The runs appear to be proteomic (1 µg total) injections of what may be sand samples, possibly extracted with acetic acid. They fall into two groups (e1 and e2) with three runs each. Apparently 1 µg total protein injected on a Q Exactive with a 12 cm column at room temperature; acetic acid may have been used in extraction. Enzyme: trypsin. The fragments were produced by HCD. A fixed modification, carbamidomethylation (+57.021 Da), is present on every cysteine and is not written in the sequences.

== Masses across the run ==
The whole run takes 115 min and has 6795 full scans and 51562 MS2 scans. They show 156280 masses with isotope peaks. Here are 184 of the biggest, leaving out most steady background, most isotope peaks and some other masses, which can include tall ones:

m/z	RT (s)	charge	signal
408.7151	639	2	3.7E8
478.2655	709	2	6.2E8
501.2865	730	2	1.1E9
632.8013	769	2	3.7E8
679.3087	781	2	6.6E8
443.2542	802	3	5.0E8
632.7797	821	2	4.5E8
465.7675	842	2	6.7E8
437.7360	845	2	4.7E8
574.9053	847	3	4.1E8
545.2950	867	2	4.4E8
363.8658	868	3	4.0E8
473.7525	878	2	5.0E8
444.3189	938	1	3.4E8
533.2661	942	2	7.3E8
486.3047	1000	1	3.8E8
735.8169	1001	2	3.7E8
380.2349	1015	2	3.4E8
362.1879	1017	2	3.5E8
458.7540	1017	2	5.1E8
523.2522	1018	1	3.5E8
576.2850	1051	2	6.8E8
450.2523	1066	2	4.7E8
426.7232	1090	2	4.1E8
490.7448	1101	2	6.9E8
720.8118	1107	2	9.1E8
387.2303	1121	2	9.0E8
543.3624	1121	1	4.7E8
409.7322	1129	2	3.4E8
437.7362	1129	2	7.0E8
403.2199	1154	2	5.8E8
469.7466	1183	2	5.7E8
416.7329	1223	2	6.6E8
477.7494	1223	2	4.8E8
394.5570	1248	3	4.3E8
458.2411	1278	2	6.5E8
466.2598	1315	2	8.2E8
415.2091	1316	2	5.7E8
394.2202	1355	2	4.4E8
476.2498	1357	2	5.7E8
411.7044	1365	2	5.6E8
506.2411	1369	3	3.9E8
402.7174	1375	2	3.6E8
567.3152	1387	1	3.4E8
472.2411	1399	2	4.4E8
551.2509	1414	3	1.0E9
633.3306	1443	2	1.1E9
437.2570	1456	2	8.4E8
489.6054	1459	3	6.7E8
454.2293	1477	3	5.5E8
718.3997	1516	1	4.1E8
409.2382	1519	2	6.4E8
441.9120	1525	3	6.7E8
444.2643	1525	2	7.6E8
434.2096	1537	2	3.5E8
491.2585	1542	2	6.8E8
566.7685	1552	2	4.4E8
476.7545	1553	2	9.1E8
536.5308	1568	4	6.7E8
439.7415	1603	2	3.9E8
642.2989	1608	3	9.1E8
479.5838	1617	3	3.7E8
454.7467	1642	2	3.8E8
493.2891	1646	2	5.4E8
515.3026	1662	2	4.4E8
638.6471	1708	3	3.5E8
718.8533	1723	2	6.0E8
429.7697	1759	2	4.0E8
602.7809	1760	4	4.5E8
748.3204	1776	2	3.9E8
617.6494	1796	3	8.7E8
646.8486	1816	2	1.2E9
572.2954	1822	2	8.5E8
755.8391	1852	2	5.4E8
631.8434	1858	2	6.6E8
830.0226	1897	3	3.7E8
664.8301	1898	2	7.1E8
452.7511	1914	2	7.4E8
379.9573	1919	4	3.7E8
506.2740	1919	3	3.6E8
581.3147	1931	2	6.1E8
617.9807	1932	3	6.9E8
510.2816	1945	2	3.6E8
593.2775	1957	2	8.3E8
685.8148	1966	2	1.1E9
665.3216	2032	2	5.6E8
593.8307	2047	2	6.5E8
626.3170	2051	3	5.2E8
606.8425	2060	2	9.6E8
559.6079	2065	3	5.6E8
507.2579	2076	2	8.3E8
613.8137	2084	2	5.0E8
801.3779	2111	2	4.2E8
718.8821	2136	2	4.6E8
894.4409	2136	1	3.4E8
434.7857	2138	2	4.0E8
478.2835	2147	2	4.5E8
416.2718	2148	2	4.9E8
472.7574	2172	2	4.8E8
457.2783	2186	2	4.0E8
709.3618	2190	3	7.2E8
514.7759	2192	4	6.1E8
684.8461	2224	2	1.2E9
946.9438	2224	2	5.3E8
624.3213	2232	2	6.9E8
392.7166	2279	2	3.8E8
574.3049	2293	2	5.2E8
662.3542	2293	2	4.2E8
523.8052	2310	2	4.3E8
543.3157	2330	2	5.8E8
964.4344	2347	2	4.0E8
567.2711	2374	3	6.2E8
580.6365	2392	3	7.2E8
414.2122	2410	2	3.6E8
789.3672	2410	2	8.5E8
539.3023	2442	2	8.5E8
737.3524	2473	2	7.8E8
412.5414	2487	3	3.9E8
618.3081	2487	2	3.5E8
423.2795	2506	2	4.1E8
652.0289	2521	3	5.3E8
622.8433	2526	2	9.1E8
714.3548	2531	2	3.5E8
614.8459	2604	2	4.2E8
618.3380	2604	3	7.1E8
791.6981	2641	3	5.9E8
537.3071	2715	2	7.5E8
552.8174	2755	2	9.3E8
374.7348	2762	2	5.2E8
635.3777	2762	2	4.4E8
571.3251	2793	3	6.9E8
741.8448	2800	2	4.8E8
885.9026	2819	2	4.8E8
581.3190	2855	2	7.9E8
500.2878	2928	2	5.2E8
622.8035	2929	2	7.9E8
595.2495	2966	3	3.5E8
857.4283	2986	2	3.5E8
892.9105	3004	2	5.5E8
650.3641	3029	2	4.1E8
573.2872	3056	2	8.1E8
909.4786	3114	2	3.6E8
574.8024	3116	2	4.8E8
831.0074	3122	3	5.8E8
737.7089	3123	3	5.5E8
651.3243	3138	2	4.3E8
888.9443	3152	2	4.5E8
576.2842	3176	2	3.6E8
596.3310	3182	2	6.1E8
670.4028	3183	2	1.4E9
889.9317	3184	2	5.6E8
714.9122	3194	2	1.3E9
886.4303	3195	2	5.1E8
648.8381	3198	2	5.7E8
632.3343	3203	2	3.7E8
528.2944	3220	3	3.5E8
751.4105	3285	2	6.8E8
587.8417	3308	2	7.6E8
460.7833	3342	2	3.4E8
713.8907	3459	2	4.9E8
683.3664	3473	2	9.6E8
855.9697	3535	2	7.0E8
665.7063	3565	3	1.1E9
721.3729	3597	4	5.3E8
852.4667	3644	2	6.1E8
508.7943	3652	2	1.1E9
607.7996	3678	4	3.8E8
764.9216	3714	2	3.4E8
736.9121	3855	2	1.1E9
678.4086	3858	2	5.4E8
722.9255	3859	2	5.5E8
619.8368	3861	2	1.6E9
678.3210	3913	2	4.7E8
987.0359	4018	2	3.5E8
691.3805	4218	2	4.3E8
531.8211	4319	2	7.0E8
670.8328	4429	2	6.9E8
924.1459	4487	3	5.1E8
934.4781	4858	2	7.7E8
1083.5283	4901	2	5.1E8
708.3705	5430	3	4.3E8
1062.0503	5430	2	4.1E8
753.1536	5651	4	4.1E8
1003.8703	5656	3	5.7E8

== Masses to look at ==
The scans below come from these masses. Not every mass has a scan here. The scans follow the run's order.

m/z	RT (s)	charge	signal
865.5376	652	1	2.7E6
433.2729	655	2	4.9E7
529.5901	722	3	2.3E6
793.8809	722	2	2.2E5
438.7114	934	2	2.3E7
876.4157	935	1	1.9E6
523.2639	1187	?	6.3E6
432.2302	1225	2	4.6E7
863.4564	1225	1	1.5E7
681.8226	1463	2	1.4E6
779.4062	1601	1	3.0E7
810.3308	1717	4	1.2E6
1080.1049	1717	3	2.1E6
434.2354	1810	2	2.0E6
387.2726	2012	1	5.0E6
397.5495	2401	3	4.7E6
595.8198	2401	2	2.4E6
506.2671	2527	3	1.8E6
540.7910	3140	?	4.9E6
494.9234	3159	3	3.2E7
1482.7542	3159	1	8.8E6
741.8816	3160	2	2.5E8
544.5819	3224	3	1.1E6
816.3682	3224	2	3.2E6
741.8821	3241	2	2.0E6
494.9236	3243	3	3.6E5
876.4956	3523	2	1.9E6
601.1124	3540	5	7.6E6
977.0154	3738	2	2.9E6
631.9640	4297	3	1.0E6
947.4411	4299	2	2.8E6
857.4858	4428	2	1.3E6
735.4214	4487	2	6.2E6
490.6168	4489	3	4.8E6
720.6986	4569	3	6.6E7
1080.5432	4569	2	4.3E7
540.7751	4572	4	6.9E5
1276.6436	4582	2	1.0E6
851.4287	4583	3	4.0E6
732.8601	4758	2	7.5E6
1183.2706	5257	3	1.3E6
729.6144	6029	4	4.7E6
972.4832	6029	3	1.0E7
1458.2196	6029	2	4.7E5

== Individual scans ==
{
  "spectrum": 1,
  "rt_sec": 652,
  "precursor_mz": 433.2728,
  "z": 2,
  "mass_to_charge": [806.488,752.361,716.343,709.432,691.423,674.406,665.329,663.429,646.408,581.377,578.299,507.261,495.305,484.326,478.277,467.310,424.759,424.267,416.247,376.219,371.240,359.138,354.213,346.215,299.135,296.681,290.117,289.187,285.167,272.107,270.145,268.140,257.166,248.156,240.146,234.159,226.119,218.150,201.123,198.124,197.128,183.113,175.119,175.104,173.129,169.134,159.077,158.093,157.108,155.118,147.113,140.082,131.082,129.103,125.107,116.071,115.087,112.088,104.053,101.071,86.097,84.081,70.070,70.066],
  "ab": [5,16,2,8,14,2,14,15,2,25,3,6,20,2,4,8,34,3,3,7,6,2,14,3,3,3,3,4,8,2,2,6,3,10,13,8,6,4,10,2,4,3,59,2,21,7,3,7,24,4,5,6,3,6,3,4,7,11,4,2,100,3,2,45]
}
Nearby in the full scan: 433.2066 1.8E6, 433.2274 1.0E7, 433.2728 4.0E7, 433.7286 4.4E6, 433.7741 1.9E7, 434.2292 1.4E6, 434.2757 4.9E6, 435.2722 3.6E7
Assigned peaks:
70.066	immonium P
86.097	immonium L/I
101.071	immonium Q
112.088	immonium R-NH3
157.108	y(1)-H2O
158.093	y(1)-NH3
169.134	int. PV-CO
175.119	y(1)
197.128	int. PV
198.124	int. QP-CO
226.119	int. QP
248.156	b(4)(2+)
268.140	b(2)-NH3
285.167	b(2)
296.681	b(5)(2+)
346.215	b(6)(2+)
354.213	y(3)-NH3
371.240	y(3)
424.267	precursor-H2O(2+)
424.759	precursor-NH3(2+)
467.310	a(4)
478.277	b(4)-NH3
484.326	y(4)
495.305	b(4)
581.377	y(5)
663.429	a(6)
674.406	b(6)-NH3
691.423	b(6)
709.432	y(6)
ID: RQPLPVR [very strong, 99%]

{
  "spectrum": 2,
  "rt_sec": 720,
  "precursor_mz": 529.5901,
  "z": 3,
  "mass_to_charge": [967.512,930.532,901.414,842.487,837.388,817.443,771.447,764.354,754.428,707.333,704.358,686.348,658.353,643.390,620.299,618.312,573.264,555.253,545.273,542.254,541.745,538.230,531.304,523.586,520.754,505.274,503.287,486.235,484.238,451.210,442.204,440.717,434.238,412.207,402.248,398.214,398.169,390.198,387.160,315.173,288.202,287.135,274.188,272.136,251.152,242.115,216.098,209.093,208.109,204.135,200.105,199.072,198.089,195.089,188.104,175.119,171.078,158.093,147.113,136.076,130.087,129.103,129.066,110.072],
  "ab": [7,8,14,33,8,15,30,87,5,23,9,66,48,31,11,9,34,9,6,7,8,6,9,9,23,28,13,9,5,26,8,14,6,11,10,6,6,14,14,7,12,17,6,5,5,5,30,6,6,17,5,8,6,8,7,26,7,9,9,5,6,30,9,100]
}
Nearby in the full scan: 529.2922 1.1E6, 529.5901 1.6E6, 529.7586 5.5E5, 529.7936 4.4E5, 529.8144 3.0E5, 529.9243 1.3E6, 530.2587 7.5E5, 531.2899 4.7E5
Assigned peaks:
110.072	immonium H
158.093	y(1)-NH3
175.119	y(1)
195.089	int. HG
251.152	int. LH
272.136	b(2)
287.135	b(5)(2+)
387.160	b(3)
412.207	b(7)(2+)
434.238	y(4)
440.717	b(8)(2+)
442.204	y(9)-H2O(2+)
451.210	y(9)(2+)
484.238	b(9)(2+)
486.235	b(4)
505.274	y(5)
523.586	precursor-H2O(3+)
541.745	b(10)(2+)
545.273	a(5)
555.253	b(5)-H2O
573.264	b(5)
620.299	y(6)
658.353	a(6)
686.348	b(6)
707.333	y(7)
764.354	y(8)
901.414	y(9)
ID: RDDVSLHGSDATSAR [very strong, 99%]
Further peaks fit a co-eluting peptide: TNAQIQQVR [z=2] - b(2) 216.098, y(2) 274.188, y(3) 402.248, y(5) 643.390, y(6) 771.447, y(7) 842.487

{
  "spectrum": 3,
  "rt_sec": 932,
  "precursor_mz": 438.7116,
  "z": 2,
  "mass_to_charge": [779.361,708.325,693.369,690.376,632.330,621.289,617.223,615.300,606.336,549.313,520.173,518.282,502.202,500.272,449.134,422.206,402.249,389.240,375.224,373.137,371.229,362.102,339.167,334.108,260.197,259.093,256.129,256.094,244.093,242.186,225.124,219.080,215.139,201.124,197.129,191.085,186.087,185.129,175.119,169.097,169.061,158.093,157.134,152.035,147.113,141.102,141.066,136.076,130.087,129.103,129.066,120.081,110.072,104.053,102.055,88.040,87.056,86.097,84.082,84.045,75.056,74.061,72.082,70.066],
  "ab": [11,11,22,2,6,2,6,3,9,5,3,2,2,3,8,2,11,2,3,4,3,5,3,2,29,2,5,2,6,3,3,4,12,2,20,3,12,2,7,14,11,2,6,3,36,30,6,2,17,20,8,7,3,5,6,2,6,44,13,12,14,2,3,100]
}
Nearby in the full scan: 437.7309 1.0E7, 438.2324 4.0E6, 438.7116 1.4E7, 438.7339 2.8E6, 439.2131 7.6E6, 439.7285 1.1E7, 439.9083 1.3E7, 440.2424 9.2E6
Assigned peaks:
70.066	immonium P
84.082	immonium K-NH3
86.097	immonium L/I
88.040	immonium D
104.053	immonium M
129.103	y(1)-H2O
130.087	y(1)-NH3
141.102	a(2)
147.113	y(1)
169.097	b(2)
191.085	int. SM-CO
219.080	int. SM
242.186	y(2)-H2O
256.129	b(3)
260.197	y(2)
334.108	int. SMD
362.102	int. MDD
375.224	y(3)
449.134	int. SMDD
502.202	b(5)
617.223	b(6)
621.289	y(5)
708.325	y(6)
779.361	y(7)
ID: PASMDDIK [very strong, 98%]

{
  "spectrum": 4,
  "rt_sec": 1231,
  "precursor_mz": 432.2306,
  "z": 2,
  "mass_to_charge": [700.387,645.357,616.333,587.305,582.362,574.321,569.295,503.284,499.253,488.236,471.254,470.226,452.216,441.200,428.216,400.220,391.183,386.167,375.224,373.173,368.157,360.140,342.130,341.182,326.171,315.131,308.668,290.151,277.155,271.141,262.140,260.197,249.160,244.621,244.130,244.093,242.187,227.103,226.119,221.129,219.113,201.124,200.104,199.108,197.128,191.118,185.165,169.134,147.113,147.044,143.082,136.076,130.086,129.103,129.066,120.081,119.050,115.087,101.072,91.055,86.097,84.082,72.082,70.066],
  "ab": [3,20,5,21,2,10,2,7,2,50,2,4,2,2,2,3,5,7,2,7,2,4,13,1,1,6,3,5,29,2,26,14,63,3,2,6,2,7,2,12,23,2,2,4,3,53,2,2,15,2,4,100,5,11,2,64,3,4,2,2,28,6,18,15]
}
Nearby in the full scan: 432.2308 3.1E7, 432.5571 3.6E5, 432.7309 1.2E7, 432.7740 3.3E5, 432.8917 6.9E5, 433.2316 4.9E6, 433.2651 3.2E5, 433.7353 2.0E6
Assigned peaks:
70.066	immonium P
72.082	immonium V
84.082	immonium K-NH3
86.097	immonium L/I
129.103	y(1)-H2O
130.086	y(1)-NH3
136.076	immonium Y
147.113	y(1)
169.134	int. VP-CO
197.128	int. VP
199.108	int. PE-CO
227.103	int. PE
244.130	y(2)-H2O
244.621	y(4)(2+)
249.160	a(2)
262.140	y(2)
277.155	b(2)
326.171	int. VPE
342.130	int. PED
373.173	y(3)-H2O
391.183	y(3)
441.200	int. VPED
470.226	y(4)-H2O
488.236	y(4)
569.295	y(5)-H2O
587.305	y(5)
700.387	y(6)
ID: YLVPEDK [very strong, 99%]

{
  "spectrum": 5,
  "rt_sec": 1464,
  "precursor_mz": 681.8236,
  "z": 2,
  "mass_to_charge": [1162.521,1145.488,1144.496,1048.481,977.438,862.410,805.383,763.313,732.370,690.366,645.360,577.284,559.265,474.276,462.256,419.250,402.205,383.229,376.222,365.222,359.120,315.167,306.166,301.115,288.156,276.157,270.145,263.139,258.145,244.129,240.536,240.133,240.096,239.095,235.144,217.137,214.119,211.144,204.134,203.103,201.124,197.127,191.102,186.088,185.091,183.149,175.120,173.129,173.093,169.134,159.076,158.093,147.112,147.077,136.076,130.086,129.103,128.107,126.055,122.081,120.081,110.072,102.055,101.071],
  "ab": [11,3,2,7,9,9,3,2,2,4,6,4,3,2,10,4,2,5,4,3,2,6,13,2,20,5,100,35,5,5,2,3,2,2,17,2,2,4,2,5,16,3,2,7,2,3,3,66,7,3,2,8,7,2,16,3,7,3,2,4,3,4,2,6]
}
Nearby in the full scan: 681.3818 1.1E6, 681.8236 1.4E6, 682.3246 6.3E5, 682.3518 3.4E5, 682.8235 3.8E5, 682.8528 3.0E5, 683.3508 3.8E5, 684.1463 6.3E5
Assigned peaks:
102.055	immonium E
129.103	y(1)-H2O
130.086	y(1)-NH3
147.112	y(1)
173.129	a(2)
201.124	b(2)
258.145	y(2)-H2O
276.157	y(2)
301.115	int. NAD
315.167	b(3)
359.120	int. ADGD
462.256	y(4)
559.265	y(5)-H2O
577.284	y(5)
690.366	y(6)
805.383	y(7)
862.410	y(8)
977.438	y(9)
1048.481	y(10)
1144.496	y(11)-H2O
1145.488	y(11)-NH3
1162.521	y(11)
ID: TVNADGDLDSVEK [very strong, 99%]

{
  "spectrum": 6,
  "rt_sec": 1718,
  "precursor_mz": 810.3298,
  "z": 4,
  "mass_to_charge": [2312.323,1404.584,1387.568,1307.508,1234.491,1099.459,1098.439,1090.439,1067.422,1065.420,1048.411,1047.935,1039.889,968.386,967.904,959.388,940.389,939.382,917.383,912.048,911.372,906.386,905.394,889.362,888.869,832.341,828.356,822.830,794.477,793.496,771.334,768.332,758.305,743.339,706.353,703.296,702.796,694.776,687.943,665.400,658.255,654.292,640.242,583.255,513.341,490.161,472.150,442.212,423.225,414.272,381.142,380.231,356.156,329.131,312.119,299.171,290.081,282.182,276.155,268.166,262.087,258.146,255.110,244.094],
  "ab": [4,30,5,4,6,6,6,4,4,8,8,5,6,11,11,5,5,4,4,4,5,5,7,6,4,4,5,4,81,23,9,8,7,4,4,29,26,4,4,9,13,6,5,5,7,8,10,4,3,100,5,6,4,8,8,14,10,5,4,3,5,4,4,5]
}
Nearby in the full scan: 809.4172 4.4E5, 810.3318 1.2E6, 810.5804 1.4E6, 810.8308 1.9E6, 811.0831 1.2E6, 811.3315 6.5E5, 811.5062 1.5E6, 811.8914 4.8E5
Assigned peaks:
258.146	y(2)-H2O
276.155	y(2)
282.182	int. PAI
312.119	b(3)-H2O
329.131	int. CPA
423.225	y(3)
442.212	int. CPAI
472.150	b(4)-H2O
490.161	b(4)
583.255	y(4)
640.242	b(6)-H2O
654.292	y(5)
658.255	b(6)
702.796	y(11)(2+)
703.296	y(11)(2+)+i
743.339	a(7)
758.305	y(12)-H2O(2+)
768.332	y(6)
771.334	b(7)
822.830	y(13)-H2O(2+)
828.356	b(8)
888.869	y(14)(2+)
905.394	y(7)
939.382	y(15)(2+)
959.388	y(16)-NH3(2+)
967.904	y(16)(2+)
1048.411	y(8)-NH3
1065.420	y(8)
1098.439	y(18)(2+)
1234.491	y(21)(2+)
1387.568	y(11)-NH3
1404.584	y(11)
ID: EAECPAIGSQTCGTNEEPNQCHNACFEK [very strong, 99%]

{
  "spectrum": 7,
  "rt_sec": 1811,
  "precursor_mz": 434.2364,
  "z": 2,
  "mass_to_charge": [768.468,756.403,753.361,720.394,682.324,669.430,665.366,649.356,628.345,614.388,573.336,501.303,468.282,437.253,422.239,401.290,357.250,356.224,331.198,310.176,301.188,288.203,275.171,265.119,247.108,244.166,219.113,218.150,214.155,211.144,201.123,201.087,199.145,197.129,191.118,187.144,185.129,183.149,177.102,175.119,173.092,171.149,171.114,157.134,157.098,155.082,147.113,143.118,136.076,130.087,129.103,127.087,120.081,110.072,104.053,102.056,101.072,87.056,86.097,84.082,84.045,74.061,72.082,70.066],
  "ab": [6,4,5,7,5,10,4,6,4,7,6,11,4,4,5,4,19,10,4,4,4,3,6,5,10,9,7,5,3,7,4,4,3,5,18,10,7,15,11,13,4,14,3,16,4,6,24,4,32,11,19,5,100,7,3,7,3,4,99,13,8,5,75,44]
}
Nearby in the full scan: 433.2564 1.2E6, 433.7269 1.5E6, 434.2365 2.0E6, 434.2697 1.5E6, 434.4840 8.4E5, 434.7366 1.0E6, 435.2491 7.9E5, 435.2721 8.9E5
Assigned peaks:
70.066	immonium P
84.045	immonium E-H2O
84.082	immonium K-NH3
86.097	immonium L/I
102.056	immonium E
120.081	immonium F
129.103	y(1)-H2O
130.087	y(1)-NH3
136.076	immonium Y
147.113	y(1)
183.149	int. PI-CO
191.118	a(2)
211.144	int. PI
219.113	b(2)
357.250	y(3)
468.282	y(4)-H2O
649.356	y(5)
720.394	y(6)
ID: FAYEPIK [strong, 95%]

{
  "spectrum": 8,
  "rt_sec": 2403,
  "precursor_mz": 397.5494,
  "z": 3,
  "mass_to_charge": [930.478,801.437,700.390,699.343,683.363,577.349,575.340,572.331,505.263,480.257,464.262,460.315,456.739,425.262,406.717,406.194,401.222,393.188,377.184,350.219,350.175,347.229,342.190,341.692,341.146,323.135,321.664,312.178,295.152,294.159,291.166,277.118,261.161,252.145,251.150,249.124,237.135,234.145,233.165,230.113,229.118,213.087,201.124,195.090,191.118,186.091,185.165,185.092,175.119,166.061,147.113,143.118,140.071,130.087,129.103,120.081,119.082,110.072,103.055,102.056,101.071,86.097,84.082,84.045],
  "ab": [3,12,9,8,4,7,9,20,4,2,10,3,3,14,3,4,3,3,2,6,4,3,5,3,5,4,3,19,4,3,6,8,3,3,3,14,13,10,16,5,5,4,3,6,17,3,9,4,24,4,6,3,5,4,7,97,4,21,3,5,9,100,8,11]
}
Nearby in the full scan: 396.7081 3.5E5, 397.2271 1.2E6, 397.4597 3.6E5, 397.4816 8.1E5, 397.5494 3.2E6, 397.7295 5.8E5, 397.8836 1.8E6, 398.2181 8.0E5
Assigned peaks:
84.045	immonium E-H2O
86.097	immonium L/I
101.071	immonium Q
102.056	immonium E
110.072	immonium H
120.081	immonium F
175.119	y(1)
230.113	int. TQ
233.165	a(2)
249.124	int. FE-CO
251.150	int. IH
261.161	b(2)
277.118	int. FE
295.152	y(2)-NH3
312.178	y(2)
377.184	int. TQF
401.222	y(6)(2+)
425.262	y(3)
456.739	y(7)-H2O(2+)
572.331	y(4)
683.363	y(5)-NH3
700.390	y(5)
801.437	y(6)
930.478	y(7)
ID: LFETQFIHR [very strong, 99%]

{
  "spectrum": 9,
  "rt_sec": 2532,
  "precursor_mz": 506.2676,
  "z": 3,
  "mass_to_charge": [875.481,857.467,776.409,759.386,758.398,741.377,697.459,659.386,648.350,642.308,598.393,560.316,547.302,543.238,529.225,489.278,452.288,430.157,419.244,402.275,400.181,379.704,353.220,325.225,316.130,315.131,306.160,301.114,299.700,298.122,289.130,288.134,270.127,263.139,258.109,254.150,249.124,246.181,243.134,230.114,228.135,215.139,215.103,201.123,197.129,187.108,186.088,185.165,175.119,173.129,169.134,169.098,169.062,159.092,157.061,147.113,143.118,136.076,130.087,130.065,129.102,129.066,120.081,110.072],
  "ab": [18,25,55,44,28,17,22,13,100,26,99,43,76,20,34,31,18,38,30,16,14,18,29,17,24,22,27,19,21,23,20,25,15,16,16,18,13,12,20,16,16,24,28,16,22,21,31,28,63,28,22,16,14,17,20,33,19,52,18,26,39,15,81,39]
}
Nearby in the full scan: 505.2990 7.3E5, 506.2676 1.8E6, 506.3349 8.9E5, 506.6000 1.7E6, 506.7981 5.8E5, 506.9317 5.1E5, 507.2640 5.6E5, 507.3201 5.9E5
Assigned peaks:
175.119	y(1)
187.108	a(2)
215.103	b(2)
230.114	int. TGA
289.130	y(2)-NH3
301.114	int. DGQ
306.160	y(2)
315.131	int. GQE
379.704	y(7)-H2O(2+)
400.181	b(4)
419.244	y(3)
430.157	int. DGQE
529.225	b(5)
547.302	y(5)
642.308	b(6)
648.350	y(6)
741.377	b(7)
758.398	y(7)-H2O
759.386	y(7)-NH3
776.409	y(7)
857.467	y(8)-H2O
875.481	y(8)
ID: VDGQEIVQTGAIMR [very strong, 99%]

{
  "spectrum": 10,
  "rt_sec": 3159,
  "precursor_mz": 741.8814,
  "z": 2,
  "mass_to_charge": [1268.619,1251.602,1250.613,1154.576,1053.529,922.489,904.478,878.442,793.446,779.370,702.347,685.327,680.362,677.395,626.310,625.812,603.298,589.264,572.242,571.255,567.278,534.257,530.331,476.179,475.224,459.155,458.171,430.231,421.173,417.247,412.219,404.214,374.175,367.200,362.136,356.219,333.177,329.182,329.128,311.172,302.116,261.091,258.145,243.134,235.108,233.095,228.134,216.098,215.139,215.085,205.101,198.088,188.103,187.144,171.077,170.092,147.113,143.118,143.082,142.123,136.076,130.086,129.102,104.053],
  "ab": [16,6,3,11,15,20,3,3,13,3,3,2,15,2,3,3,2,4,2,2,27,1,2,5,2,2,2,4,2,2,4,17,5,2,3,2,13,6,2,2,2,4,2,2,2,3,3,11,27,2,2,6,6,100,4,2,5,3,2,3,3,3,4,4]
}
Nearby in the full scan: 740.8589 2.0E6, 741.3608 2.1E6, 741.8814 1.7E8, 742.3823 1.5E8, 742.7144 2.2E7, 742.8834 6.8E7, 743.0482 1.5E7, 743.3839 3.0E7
Assigned peaks:
104.053	immonium M
129.102	y(1)-H2O
130.086	y(1)-NH3
136.076	immonium Y
147.113	y(1)
187.144	a(2)
188.103	int. NT-CO
198.088	int. NT-H2O
205.101	int. TM-CO
215.085	int. TM-H2O
215.139	b(2)
216.098	int. NT
228.134	int. LN
233.095	int. TM
235.108	int. YA
243.134	int. EL
258.145	y(2)-H2O
261.091	int. ME
311.172	b(3)-H2O
329.182	b(3)
333.177	y(3)
356.219	int. ELI
362.136	int. TME
374.175	int. MEL
404.214	y(4)
412.219	b(4)-H2O
421.173	int. YAGE
430.231	b(4)
475.224	int. TMEL
476.179	int. NTME
567.278	y(5)
625.812	y(11)-H2O(2+)
626.310	y(11)-H2O(2+)+i
680.362	y(6)
793.446	y(7)
904.478	y(8)-H2O
922.489	y(8)
1053.529	y(9)
1154.576	y(10)
1250.613	y(11)-H2O
1251.602	y(11)-NH3
1268.619	y(11)
ID: TLNTMELIYAGEK [very strong, 99%]

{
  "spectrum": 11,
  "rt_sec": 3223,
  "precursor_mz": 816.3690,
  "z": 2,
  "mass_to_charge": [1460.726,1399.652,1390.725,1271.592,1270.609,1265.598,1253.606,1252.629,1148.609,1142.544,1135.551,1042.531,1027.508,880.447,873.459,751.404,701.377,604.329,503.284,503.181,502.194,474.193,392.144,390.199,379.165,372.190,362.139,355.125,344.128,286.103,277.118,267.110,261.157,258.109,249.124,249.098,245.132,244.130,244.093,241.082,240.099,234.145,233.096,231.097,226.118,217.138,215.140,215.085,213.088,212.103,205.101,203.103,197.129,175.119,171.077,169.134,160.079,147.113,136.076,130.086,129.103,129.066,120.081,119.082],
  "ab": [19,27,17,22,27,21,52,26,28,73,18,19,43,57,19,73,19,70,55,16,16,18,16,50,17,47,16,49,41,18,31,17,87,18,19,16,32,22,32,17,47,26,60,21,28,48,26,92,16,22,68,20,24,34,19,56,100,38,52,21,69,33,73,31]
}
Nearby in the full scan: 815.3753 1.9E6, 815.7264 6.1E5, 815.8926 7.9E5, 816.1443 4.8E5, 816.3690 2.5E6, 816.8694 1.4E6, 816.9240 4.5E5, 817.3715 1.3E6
Assigned peaks:
120.081	immonium F
129.103	y(1)-H2O
130.086	y(1)-NH3
147.113	y(1)
197.129	int. TL-H2O
203.103	int. TE-CO
205.101	a(2)
213.088	int. TE-H2O
215.085	b(2)-H2O
215.140	int. TL
231.097	int. TE
233.096	b(2)
240.099	int. EQ-H2O
244.093	int. QD
244.130	y(2)-NH3
249.124	int. FT
258.109	int. EQ
261.157	y(2)
277.118	int. FE
344.128	b(3)-H2O
362.139	b(3)
372.190	y(3)-H2O
390.199	y(3)
392.144	int. DFE
503.284	y(4)
604.329	y(5)
751.404	y(6)
880.447	y(7)
1027.508	y(8)
1142.544	y(9)
1270.609	y(10)
1399.652	y(11)
ID: MTEQDFEFTLENK [very strong, 99%]

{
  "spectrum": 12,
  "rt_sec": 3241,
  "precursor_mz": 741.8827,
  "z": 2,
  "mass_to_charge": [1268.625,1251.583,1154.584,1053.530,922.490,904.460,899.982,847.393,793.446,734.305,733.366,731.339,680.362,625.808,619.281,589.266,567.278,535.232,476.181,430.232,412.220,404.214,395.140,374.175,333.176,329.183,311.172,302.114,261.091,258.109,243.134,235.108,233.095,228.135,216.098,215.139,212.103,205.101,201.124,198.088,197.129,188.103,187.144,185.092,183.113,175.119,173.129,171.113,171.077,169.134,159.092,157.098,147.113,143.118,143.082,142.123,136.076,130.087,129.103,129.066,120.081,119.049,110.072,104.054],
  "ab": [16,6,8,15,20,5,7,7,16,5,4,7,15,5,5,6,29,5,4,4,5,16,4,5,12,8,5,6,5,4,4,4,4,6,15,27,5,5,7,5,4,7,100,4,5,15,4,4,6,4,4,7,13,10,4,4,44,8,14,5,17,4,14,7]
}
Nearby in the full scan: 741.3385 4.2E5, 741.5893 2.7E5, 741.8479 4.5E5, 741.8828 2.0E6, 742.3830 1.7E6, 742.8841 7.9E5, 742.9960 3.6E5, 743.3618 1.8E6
Same precursor as scan 10. Recurring here: scan 10's y(4), y(5), y(6), y(7), y(8), y(9), y(10) and y(11).
Assigned peaks:
104.054	immonium M
129.066	int. AG
129.103	y(1)-H2O
130.087	y(1)-NH3
136.076	immonium Y
147.113	y(1)
187.144	a(2)
188.103	int. NT-CO
197.129	b(2)-H2O
198.088	int. NT-H2O
205.101	int. TM-CO
215.139	b(2)
216.098	int. NT
228.135	int. LN
233.095	int. TM
235.108	int. YA
243.134	int. EL
258.109	int. AGE
261.091	int. ME
311.172	b(3)-H2O
329.183	b(3)
333.176	y(3)
374.175	int. MEL
404.214	y(4)
412.220	b(4)-H2O
430.232	b(4)
476.181	int. NTME
567.278	y(5)
625.808	y(11)-H2O(2+)
680.362	y(6)
733.366	precursor-NH3(2+)
793.446	y(7)
922.490	y(8)
1053.530	y(9)
1154.584	y(10)
1251.583	y(11)-NH3
1268.625	y(11)
ID: TLNTMELIYAGEK [very strong, 99%]

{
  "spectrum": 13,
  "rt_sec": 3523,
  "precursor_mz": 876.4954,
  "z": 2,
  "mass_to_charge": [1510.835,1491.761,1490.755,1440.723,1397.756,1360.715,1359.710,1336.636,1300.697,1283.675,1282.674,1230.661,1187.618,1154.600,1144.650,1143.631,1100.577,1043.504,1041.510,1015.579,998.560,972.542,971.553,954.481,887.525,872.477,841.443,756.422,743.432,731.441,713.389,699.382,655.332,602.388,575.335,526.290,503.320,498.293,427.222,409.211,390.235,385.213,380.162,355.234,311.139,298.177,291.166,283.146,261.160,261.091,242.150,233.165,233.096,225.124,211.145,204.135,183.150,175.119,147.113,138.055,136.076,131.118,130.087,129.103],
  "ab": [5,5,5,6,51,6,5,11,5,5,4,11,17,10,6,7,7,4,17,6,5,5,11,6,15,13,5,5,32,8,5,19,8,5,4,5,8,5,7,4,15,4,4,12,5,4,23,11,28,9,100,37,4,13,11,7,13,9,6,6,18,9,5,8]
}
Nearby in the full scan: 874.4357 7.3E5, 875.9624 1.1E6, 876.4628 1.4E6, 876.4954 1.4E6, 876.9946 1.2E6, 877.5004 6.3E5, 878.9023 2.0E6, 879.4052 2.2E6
Assigned peaks:
129.103	y(1)-H2O
130.087	y(1)-NH3
147.113	y(1)
183.150	int. IP-CO
211.145	int. IP
225.124	b(2)-NH3
242.150	b(2)
298.177	int. PLS
355.234	b(3)
427.222	int. PLSE
526.290	int. PLSEV
575.335	y(5)
655.332	int. PLSEVE
699.382	y(13)(2+)
743.432	y(7)
872.477	y(8)
971.553	y(9)
1100.577	y(10)
1187.618	y(11)
1282.674	y(12)-H2O
1283.675	y(12)-NH3
1300.697	y(12)
1397.756	y(13)
1510.835	y(14)
ID: IQIPLSEVEPASEIVK [very strong, 99%]
Further peaks fit a co-eluting peptide: FIMESGAQGVEVIVSGK [z=2] - y(2) 204.135, b(2) 261.160, y(3) 291.166, y(4) 390.235, y(5) 503.320, y(6) 602.388, y(9) 887.525, y(10) 1015.579, y(12) 1143.631, y(14) 1359.710, y(15) 1490.755

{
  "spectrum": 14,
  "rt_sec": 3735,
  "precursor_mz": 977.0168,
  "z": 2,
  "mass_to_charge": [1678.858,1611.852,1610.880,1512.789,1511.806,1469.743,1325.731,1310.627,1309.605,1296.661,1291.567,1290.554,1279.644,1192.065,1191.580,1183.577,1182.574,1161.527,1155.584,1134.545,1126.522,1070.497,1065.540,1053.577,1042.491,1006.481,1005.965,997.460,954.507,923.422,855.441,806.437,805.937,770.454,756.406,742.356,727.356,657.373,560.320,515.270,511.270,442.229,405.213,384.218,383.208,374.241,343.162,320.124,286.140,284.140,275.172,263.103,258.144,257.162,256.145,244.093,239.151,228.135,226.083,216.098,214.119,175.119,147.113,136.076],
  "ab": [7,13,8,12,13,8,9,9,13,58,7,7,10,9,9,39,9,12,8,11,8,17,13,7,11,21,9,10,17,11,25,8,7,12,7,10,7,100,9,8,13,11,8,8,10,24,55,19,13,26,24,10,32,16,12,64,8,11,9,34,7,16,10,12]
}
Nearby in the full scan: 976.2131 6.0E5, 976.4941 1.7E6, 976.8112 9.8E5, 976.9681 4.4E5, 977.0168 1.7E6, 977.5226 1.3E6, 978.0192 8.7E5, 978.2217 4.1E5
Assigned peaks:
147.113	y(1)
216.098	a(2)
226.083	b(2)-H2O
228.135	int. VQ
244.093	b(2)
256.145	int. PW-CO
257.162	y(2)-H2O
258.144	y(2)-NH3
275.172	y(2)
284.140	int. PW
286.140	int. VGE
343.162	b(3)
374.241	y(3)
383.208	int. PWV
442.229	b(4)
511.270	int. PWVQ
560.320	y(4)
657.373	y(5)
756.406	y(13)(2+)
770.454	y(6)
805.937	y(14)(2+)
806.437	y(14)(2+)+i
923.422	b(9)
1042.491	a(10)
1070.497	b(10)
1155.584	a(11)
1183.577	b(11)
1279.644	b(12)-NH3
1296.661	b(12)
1325.731	y(11)
1511.806	y(13)
1610.880	y(14)
1678.858	b(15)
ID: NEVVGEGTHFLIPWVQK [very strong, 99%]

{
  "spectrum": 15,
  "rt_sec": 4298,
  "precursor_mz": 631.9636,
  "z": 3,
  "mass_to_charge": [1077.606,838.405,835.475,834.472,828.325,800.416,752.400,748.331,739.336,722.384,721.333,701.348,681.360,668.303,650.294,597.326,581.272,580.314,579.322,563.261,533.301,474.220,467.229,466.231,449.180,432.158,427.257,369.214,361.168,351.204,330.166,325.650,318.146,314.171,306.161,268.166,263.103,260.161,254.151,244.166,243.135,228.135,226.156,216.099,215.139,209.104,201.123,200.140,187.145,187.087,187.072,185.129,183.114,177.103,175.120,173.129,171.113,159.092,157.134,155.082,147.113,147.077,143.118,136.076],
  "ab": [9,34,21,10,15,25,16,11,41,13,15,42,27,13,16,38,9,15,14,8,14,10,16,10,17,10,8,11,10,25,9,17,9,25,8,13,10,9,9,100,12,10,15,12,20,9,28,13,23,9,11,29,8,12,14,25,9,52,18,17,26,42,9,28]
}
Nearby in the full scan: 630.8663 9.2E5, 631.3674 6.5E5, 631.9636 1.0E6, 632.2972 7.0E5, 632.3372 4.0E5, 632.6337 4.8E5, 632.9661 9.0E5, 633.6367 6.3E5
Assigned peaks:
147.113	y(1)
159.092	immonium W
187.072	b(2)
226.156	y(2)-H2O
244.166	y(2)
449.180	int. WFD
474.220	y(4)
701.348	y(6)
748.331	b(6)
800.416	y(7)
ID: EGIWFDMSQVNLDDPK [strong, 90%]
Further peaks fit a co-eluting peptide: HADGSISAVPGLTLDISLQ [z=3] - y(1) 147.077, b(2) 209.104, y(2) 260.161, b(6) 581.272, b(7) 668.303, b(8) 739.336, b(9) 838.405

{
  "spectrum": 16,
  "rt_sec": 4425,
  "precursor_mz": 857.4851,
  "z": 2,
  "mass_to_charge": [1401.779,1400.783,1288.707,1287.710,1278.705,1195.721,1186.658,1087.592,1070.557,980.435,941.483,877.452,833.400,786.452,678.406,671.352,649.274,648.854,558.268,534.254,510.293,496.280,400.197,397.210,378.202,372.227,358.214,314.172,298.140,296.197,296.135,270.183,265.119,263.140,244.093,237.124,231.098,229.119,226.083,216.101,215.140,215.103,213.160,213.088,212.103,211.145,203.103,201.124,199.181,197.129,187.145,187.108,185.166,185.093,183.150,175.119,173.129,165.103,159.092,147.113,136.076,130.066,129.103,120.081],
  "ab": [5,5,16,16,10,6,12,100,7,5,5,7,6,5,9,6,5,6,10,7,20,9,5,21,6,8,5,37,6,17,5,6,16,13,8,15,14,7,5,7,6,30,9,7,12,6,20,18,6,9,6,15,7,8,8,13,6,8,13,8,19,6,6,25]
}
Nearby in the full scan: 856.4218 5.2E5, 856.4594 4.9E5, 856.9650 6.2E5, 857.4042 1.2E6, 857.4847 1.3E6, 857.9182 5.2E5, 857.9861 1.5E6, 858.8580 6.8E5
Assigned peaks:
120.081	immonium F
175.119	y(1)
187.108	a(2)
215.103	b(2)
314.172	b(3)
358.214	int. PIF
510.293	b(5)-H2O
877.452	y(7)
1070.557	y(9)-NH3
1087.592	y(9)
1186.658	y(10)
1287.710	y(11)
1288.707	y(11)+i
1400.783	y(12)
1401.779	y(12)+i
ID: DVVITVPIFLNQAER [very strong, 99%]

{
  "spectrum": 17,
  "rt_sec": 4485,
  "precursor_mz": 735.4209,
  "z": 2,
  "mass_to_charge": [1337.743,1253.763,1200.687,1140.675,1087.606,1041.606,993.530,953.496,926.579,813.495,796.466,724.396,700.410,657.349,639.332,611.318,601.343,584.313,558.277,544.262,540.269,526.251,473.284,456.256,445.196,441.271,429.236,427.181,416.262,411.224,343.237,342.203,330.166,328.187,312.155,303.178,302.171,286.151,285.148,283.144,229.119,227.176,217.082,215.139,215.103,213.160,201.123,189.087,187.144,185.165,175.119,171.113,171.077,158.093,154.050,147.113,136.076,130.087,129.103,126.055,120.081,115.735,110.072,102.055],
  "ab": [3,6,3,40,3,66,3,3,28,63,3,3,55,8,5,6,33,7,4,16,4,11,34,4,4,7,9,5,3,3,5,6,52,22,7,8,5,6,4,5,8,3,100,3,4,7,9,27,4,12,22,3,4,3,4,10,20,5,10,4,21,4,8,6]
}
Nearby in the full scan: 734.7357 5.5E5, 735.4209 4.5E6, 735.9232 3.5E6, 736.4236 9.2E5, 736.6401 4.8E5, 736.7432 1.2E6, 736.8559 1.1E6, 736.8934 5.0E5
Assigned peaks:
102.055	immonium E
158.093	y(1)-NH3
171.113	int. GL
175.119	y(1)
185.165	int. IV-CO
189.087	a(2)
201.123	int. DI-CO
213.160	int. IV
215.103	int. VD
217.082	b(2)
227.176	int. IL
229.119	int. DI
286.151	y(2)-NH3
302.171	a(3)
303.178	y(2)
312.155	b(3)-H2O
328.187	int. IVD
330.166	b(3)
342.203	int. EIV
411.224	b(4)-H2O
416.262	y(3)
429.236	b(4)
441.271	int. IVDI
456.256	y(4)-NH3
473.284	y(4)
526.251	b(5)-H2O
544.262	b(5)
584.313	y(5)-NH3
601.343	y(5)
639.332	b(6)-H2O
657.349	b(6)
700.410	y(6)
796.466	y(7)-NH3
813.495	y(7)
926.579	y(8)
1041.606	y(9)
1140.675	y(10)
1253.763	y(11)
ID: SEIVDILVQGLQR [very strong, 99%]

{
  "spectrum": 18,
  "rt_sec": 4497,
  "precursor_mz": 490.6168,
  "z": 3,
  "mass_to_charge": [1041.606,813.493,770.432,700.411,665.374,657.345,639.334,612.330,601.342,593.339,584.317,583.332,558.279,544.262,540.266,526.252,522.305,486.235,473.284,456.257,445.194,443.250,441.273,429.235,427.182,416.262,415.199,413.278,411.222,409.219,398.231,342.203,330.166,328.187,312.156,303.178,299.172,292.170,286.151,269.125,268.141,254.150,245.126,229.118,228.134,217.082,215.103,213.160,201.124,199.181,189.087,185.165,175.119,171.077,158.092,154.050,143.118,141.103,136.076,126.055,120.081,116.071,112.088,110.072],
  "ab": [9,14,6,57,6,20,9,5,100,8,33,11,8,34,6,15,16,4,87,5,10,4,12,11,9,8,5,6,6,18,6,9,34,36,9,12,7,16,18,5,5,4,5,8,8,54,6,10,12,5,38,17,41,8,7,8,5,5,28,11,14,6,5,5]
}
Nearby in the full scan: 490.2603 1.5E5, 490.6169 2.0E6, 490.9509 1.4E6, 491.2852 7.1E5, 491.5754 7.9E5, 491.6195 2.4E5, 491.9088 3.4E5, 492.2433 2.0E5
Same neutral mass as scan 17, at another charge and at about the same time. Shared peaks include that scan's y(1), y(2), y(3), y(4), y(5), y(6), y(7) and y(9).
Assigned peaks:
112.088	immonium R-NH3
158.092	y(1)-NH3
175.119	y(1)
185.165	int. IV-CO
189.087	a(2)
201.124	int. DI-CO
213.160	int. IV
215.103	int. VD
217.082	b(2)
228.134	int. VQ
229.118	int. DI
286.151	y(2)-NH3
299.172	int. QGL
303.178	y(2)
312.156	b(3)-H2O
328.187	int. IVD
330.166	b(3)
342.203	int. EIV
411.222	b(4)-H2O
416.262	y(3)
429.235	b(4)
441.273	int. IVDI
456.257	y(4)-NH3
473.284	y(4)
526.252	b(5)-H2O
544.262	b(5)
584.317	y(5)-NH3
601.342	y(5)
639.334	b(6)-H2O
657.345	b(6)
700.411	y(6)
770.432	b(7)
813.493	y(7)
1041.606	y(9)
ID: SEIVDILVQGLQR [very strong, 99%]
Further peaks fit a co-eluting peptide: LWDALNYAIFSR [z=3] - y(3) 409.219, b(3) 415.199, b(4) 486.235, y(4) 522.305, y(5) 593.339

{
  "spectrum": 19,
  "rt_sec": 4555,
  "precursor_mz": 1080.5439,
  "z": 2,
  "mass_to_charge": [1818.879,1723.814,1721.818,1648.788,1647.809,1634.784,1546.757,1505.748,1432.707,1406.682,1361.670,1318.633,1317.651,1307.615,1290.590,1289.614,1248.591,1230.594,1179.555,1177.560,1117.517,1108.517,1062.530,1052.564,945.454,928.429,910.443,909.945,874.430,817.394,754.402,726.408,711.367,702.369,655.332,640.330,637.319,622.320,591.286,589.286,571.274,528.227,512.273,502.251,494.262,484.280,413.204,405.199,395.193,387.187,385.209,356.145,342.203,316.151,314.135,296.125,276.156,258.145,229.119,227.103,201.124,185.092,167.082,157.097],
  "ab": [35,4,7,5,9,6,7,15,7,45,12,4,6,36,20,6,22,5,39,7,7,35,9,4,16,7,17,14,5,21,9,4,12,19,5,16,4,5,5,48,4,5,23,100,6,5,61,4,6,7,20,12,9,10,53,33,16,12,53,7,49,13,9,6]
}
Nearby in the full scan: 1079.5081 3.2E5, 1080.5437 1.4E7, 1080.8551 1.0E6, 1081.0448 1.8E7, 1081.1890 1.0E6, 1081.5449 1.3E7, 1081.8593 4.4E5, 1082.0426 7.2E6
Assigned peaks:
157.097	int. PS-CO
167.082	int. PS-H2O
185.092	int. PS
201.124	a(2)
227.103	int. PE
229.119	b(2)
258.145	y(2)-H2O
276.156	y(2)
296.125	int. PSE-H2O
314.135	int. PSE
316.151	int. SEV
342.203	b(3)
356.145	int. PEE
387.187	y(3)-H2O
405.199	y(3)
413.204	int. PSEV
502.251	y(4)
512.273	int. PSEVV
571.274	y(5)-H2O
589.286	y(5)
637.319	b(6)-H2O
640.330	int. PSEVVQ
655.332	b(6)
702.369	y(6)
726.408	a(7)
754.402	b(7)
817.394	y(7)
909.945	y(16)(2+)
910.443	y(16)(2+)+i
928.429	y(8)-NH3
945.454	y(8)
1052.564	b(10)
1108.517	y(9)
1179.555	y(10)
1289.614	y(11)-H2O
1290.590	y(11)-NH3
1307.615	y(11)
1406.682	y(12)
1505.748	y(13)
1634.784	y(14)
1721.818	y(15)
1818.879	y(16)
ID: DLLPSEVVQAYQDLSPEEK [very strong, 99%]
Further peaks fit a co-eluting peptide: ISQWTNAIADAQSEVEMLR [z=2] - y(9) 1062.530, y(10) 1177.560, y(11) 1248.591, y(12) 1361.670, y(13) 1432.707, y(14) 1546.757, y(15) 1647.809

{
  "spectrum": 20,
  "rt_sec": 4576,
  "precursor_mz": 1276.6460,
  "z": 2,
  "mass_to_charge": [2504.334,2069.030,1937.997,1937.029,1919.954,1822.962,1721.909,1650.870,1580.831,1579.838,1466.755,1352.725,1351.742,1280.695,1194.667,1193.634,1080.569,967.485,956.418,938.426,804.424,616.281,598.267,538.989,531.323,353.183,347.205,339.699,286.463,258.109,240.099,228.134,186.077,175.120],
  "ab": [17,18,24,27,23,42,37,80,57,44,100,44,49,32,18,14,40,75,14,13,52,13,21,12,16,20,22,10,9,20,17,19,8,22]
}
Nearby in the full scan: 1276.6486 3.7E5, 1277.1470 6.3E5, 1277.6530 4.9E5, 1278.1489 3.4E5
Assigned peaks:
175.120	y(1)
228.134	int. LN
240.099	b(2)-H2O
258.109	b(2)
347.205	y(3)
353.183	b(3)-H2O
531.323	y(5)
598.267	b(5)-H2O
616.281	b(5)
804.424	y(8)
956.418	b(9)-NH3
967.485	y(9)
1080.569	y(10)
1280.695	y(12)
1351.742	y(13)
1466.755	y(14)
1579.838	y(15)
1580.831	y(15)+i
1650.870	y(16)
1721.909	y(17)
1822.962	y(18)
1919.954	y(19)-NH3
1937.029	y(19)
ID: EQLNMNTAAIDASLIYGSEAITAR [very strong, 99%]

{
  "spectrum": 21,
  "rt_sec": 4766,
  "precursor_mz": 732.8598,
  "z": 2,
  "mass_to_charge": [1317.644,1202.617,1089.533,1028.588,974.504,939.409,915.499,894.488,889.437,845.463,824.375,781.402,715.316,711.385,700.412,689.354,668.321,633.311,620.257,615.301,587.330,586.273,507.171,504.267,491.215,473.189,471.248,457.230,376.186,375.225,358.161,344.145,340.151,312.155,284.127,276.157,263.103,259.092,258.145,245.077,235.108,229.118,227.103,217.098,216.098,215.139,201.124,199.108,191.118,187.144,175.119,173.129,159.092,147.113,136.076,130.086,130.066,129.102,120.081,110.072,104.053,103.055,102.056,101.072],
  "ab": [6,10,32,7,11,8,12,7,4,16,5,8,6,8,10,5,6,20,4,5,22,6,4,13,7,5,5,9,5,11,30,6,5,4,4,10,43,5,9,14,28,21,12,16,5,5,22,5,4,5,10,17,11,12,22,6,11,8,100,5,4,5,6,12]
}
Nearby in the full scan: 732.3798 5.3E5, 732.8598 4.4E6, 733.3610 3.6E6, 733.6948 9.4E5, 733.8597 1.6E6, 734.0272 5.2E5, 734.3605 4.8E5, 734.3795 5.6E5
Assigned peaks:
102.056	immonium E
120.081	immonium F
129.102	y(1)-H2O
130.086	y(1)-NH3
147.113	y(1)
201.124	int. DI-CO
229.118	int. DI
235.108	a(2)
245.077	int. DE
258.145	y(2)-H2O
259.092	int. EE
263.103	b(2)
276.157	y(2)
340.151	int. IDE-H2O
344.145	int. DID
358.161	int. IDE
375.225	y(3)
376.186	b(3)
457.230	int. DELV
471.248	int. IDEL
473.189	int. DIDE
491.215	b(4)
504.267	y(4)
615.301	y(5)-H2O
620.257	b(5)
633.311	y(5)
845.463	y(7)
974.504	y(8)
1089.533	y(9)
1202.617	y(10)
1317.644	y(11)
ID: FDIDELVEEVEK [very strong, 99%]

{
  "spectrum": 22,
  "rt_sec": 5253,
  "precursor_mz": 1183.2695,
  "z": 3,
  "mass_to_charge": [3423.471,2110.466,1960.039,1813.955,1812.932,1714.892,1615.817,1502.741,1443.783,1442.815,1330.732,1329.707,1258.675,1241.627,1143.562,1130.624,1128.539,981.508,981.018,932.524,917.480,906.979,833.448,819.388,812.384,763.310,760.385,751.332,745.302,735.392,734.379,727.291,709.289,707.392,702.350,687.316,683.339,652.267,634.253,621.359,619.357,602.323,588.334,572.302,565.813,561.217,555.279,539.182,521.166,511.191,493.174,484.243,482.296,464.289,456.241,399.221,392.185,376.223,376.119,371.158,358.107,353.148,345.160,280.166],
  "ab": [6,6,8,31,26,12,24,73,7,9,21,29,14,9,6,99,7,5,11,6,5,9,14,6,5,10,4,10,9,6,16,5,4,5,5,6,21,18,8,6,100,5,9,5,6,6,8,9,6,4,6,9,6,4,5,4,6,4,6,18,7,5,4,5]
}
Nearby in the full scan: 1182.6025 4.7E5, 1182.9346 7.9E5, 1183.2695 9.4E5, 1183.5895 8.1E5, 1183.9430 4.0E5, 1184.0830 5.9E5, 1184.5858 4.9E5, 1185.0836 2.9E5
Assigned peaks:
371.158	int. PGSE
482.296	int. PIAVT
484.243	int. PGSEI
555.279	int. PGSEIA
561.217	b(5)
565.813	y(10)(2+)
602.323	y(5)-NH3
619.357	y(5)
734.379	y(6)
745.302	b(7)-H2O
763.310	b(7)
833.448	y(7)
906.979	y(17)(2+)
932.524	y(8)
1130.624	y(10)
1143.562	b(11)
1258.675	y(11)
1329.707	y(12)
1442.815	y(13)
1812.932	y(17)
1960.039	y(18)
ID: TNSEETTPIAVTWGVFPGSEIAQPTVVDPLSFR at M+2 [strong, 90%]

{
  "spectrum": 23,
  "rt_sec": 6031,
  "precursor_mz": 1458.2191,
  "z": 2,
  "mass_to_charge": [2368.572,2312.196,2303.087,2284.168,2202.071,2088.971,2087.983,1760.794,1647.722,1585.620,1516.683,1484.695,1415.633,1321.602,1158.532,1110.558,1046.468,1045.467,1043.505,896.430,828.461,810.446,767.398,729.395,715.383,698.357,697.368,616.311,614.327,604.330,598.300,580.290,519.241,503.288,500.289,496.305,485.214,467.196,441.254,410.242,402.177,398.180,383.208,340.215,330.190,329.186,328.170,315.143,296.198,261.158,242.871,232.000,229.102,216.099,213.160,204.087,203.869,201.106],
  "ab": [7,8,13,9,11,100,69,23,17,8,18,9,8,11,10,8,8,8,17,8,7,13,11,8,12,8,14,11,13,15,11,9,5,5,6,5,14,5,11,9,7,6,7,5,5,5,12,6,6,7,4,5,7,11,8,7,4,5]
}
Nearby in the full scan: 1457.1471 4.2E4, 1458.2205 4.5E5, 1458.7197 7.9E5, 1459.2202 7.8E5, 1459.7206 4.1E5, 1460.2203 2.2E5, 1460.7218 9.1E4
Assigned peaks:
201.106	int. PM-CO
213.160	b(2)
216.099	int. SQ
229.102	int. PM
261.158	y(2)
315.143	int. QW
328.170	int. PMV
402.177	int. SQW
410.242	b(4)-H2O
441.254	int. LPMV
503.288	y(4)
604.330	y(5)
614.327	b(5)
697.368	b(6)-H2O
698.357	b(6)-NH3
715.383	b(6)
767.398	y(6)
810.446	b(7)-H2O
828.461	b(7)
896.430	y(7)
1043.505	y(8)
1158.532	y(9)
1415.633	y(11)
1516.683	y(12)
1647.722	y(13)
1760.794	y(14)
2087.983	y(17)
2088.971	y(17)+i
ID: VLSQWTLPMVLMTEQDFEYTLENK [very strong, 99%]

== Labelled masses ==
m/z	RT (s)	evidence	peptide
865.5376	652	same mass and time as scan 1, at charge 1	RQPLPVR
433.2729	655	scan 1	RQPLPVR
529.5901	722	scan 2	RDDVSLHGSDATSAR
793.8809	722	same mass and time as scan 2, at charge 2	RDDVSLHGSDATSAR
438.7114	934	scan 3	PASMDDIK
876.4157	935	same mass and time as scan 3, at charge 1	PASMDDIK
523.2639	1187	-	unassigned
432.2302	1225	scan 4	YLVPEDK
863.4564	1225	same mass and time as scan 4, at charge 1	YLVPEDK
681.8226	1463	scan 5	TVNADGDLDSVEK
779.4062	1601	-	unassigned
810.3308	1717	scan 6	EAECPAIGSQTCGTNEEPNQCHNACFEK
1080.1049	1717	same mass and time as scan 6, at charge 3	EAECPAIGSQTCGTNEEPNQCHNACFEK
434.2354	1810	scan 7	FAYEPIK
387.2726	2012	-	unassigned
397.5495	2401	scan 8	LFETQFIHR
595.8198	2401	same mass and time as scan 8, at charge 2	LFETQFIHR
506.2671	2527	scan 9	VDGQEIVQTGAIMR
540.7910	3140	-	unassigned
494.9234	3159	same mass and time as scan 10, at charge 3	TLNTMELIYAGEK
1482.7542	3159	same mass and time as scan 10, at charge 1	TLNTMELIYAGEK
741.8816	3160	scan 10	TLNTMELIYAGEK
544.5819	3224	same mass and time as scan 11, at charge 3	MTEQDFEFTLENK
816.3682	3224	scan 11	MTEQDFEFTLENK
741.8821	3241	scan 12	TLNTMELIYAGEK
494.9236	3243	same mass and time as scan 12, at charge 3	TLNTMELIYAGEK
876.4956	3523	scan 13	IQIPLSEVEPASEIVK
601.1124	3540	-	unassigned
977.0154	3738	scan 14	NEVVGEGTHFLIPWVQK
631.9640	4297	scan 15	EGIWFDMSQVNLDDPK
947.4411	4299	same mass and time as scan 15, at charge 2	EGIWFDMSQVNLDDPK
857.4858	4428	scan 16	DVVITVPIFLNQAER
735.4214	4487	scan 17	SEIVDILVQGLQR
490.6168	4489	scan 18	SEIVDILVQGLQR
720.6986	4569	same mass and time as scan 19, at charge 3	DLLPSEVVQAYQDLSPEEK
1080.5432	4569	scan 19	DLLPSEVVQAYQDLSPEEK
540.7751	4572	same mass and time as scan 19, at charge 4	DLLPSEVVQAYQDLSPEEK
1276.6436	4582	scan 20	EQLNMNTAAIDASLIYGSEAITAR
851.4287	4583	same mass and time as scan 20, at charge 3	EQLNMNTAAIDASLIYGSEAITAR
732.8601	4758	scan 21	FDIDELVEEVEK
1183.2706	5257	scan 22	TNSEETTPIAVTWGVFPGSEIAQPTVVDPLSFR at M+2
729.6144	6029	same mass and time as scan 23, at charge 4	VLSQWTLPMVLMTEQDFEYTLENK
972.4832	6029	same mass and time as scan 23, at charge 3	VLSQWTLPMVLMTEQDFEYTLENK
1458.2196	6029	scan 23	VLSQWTLPMVLMTEQDFEYTLENK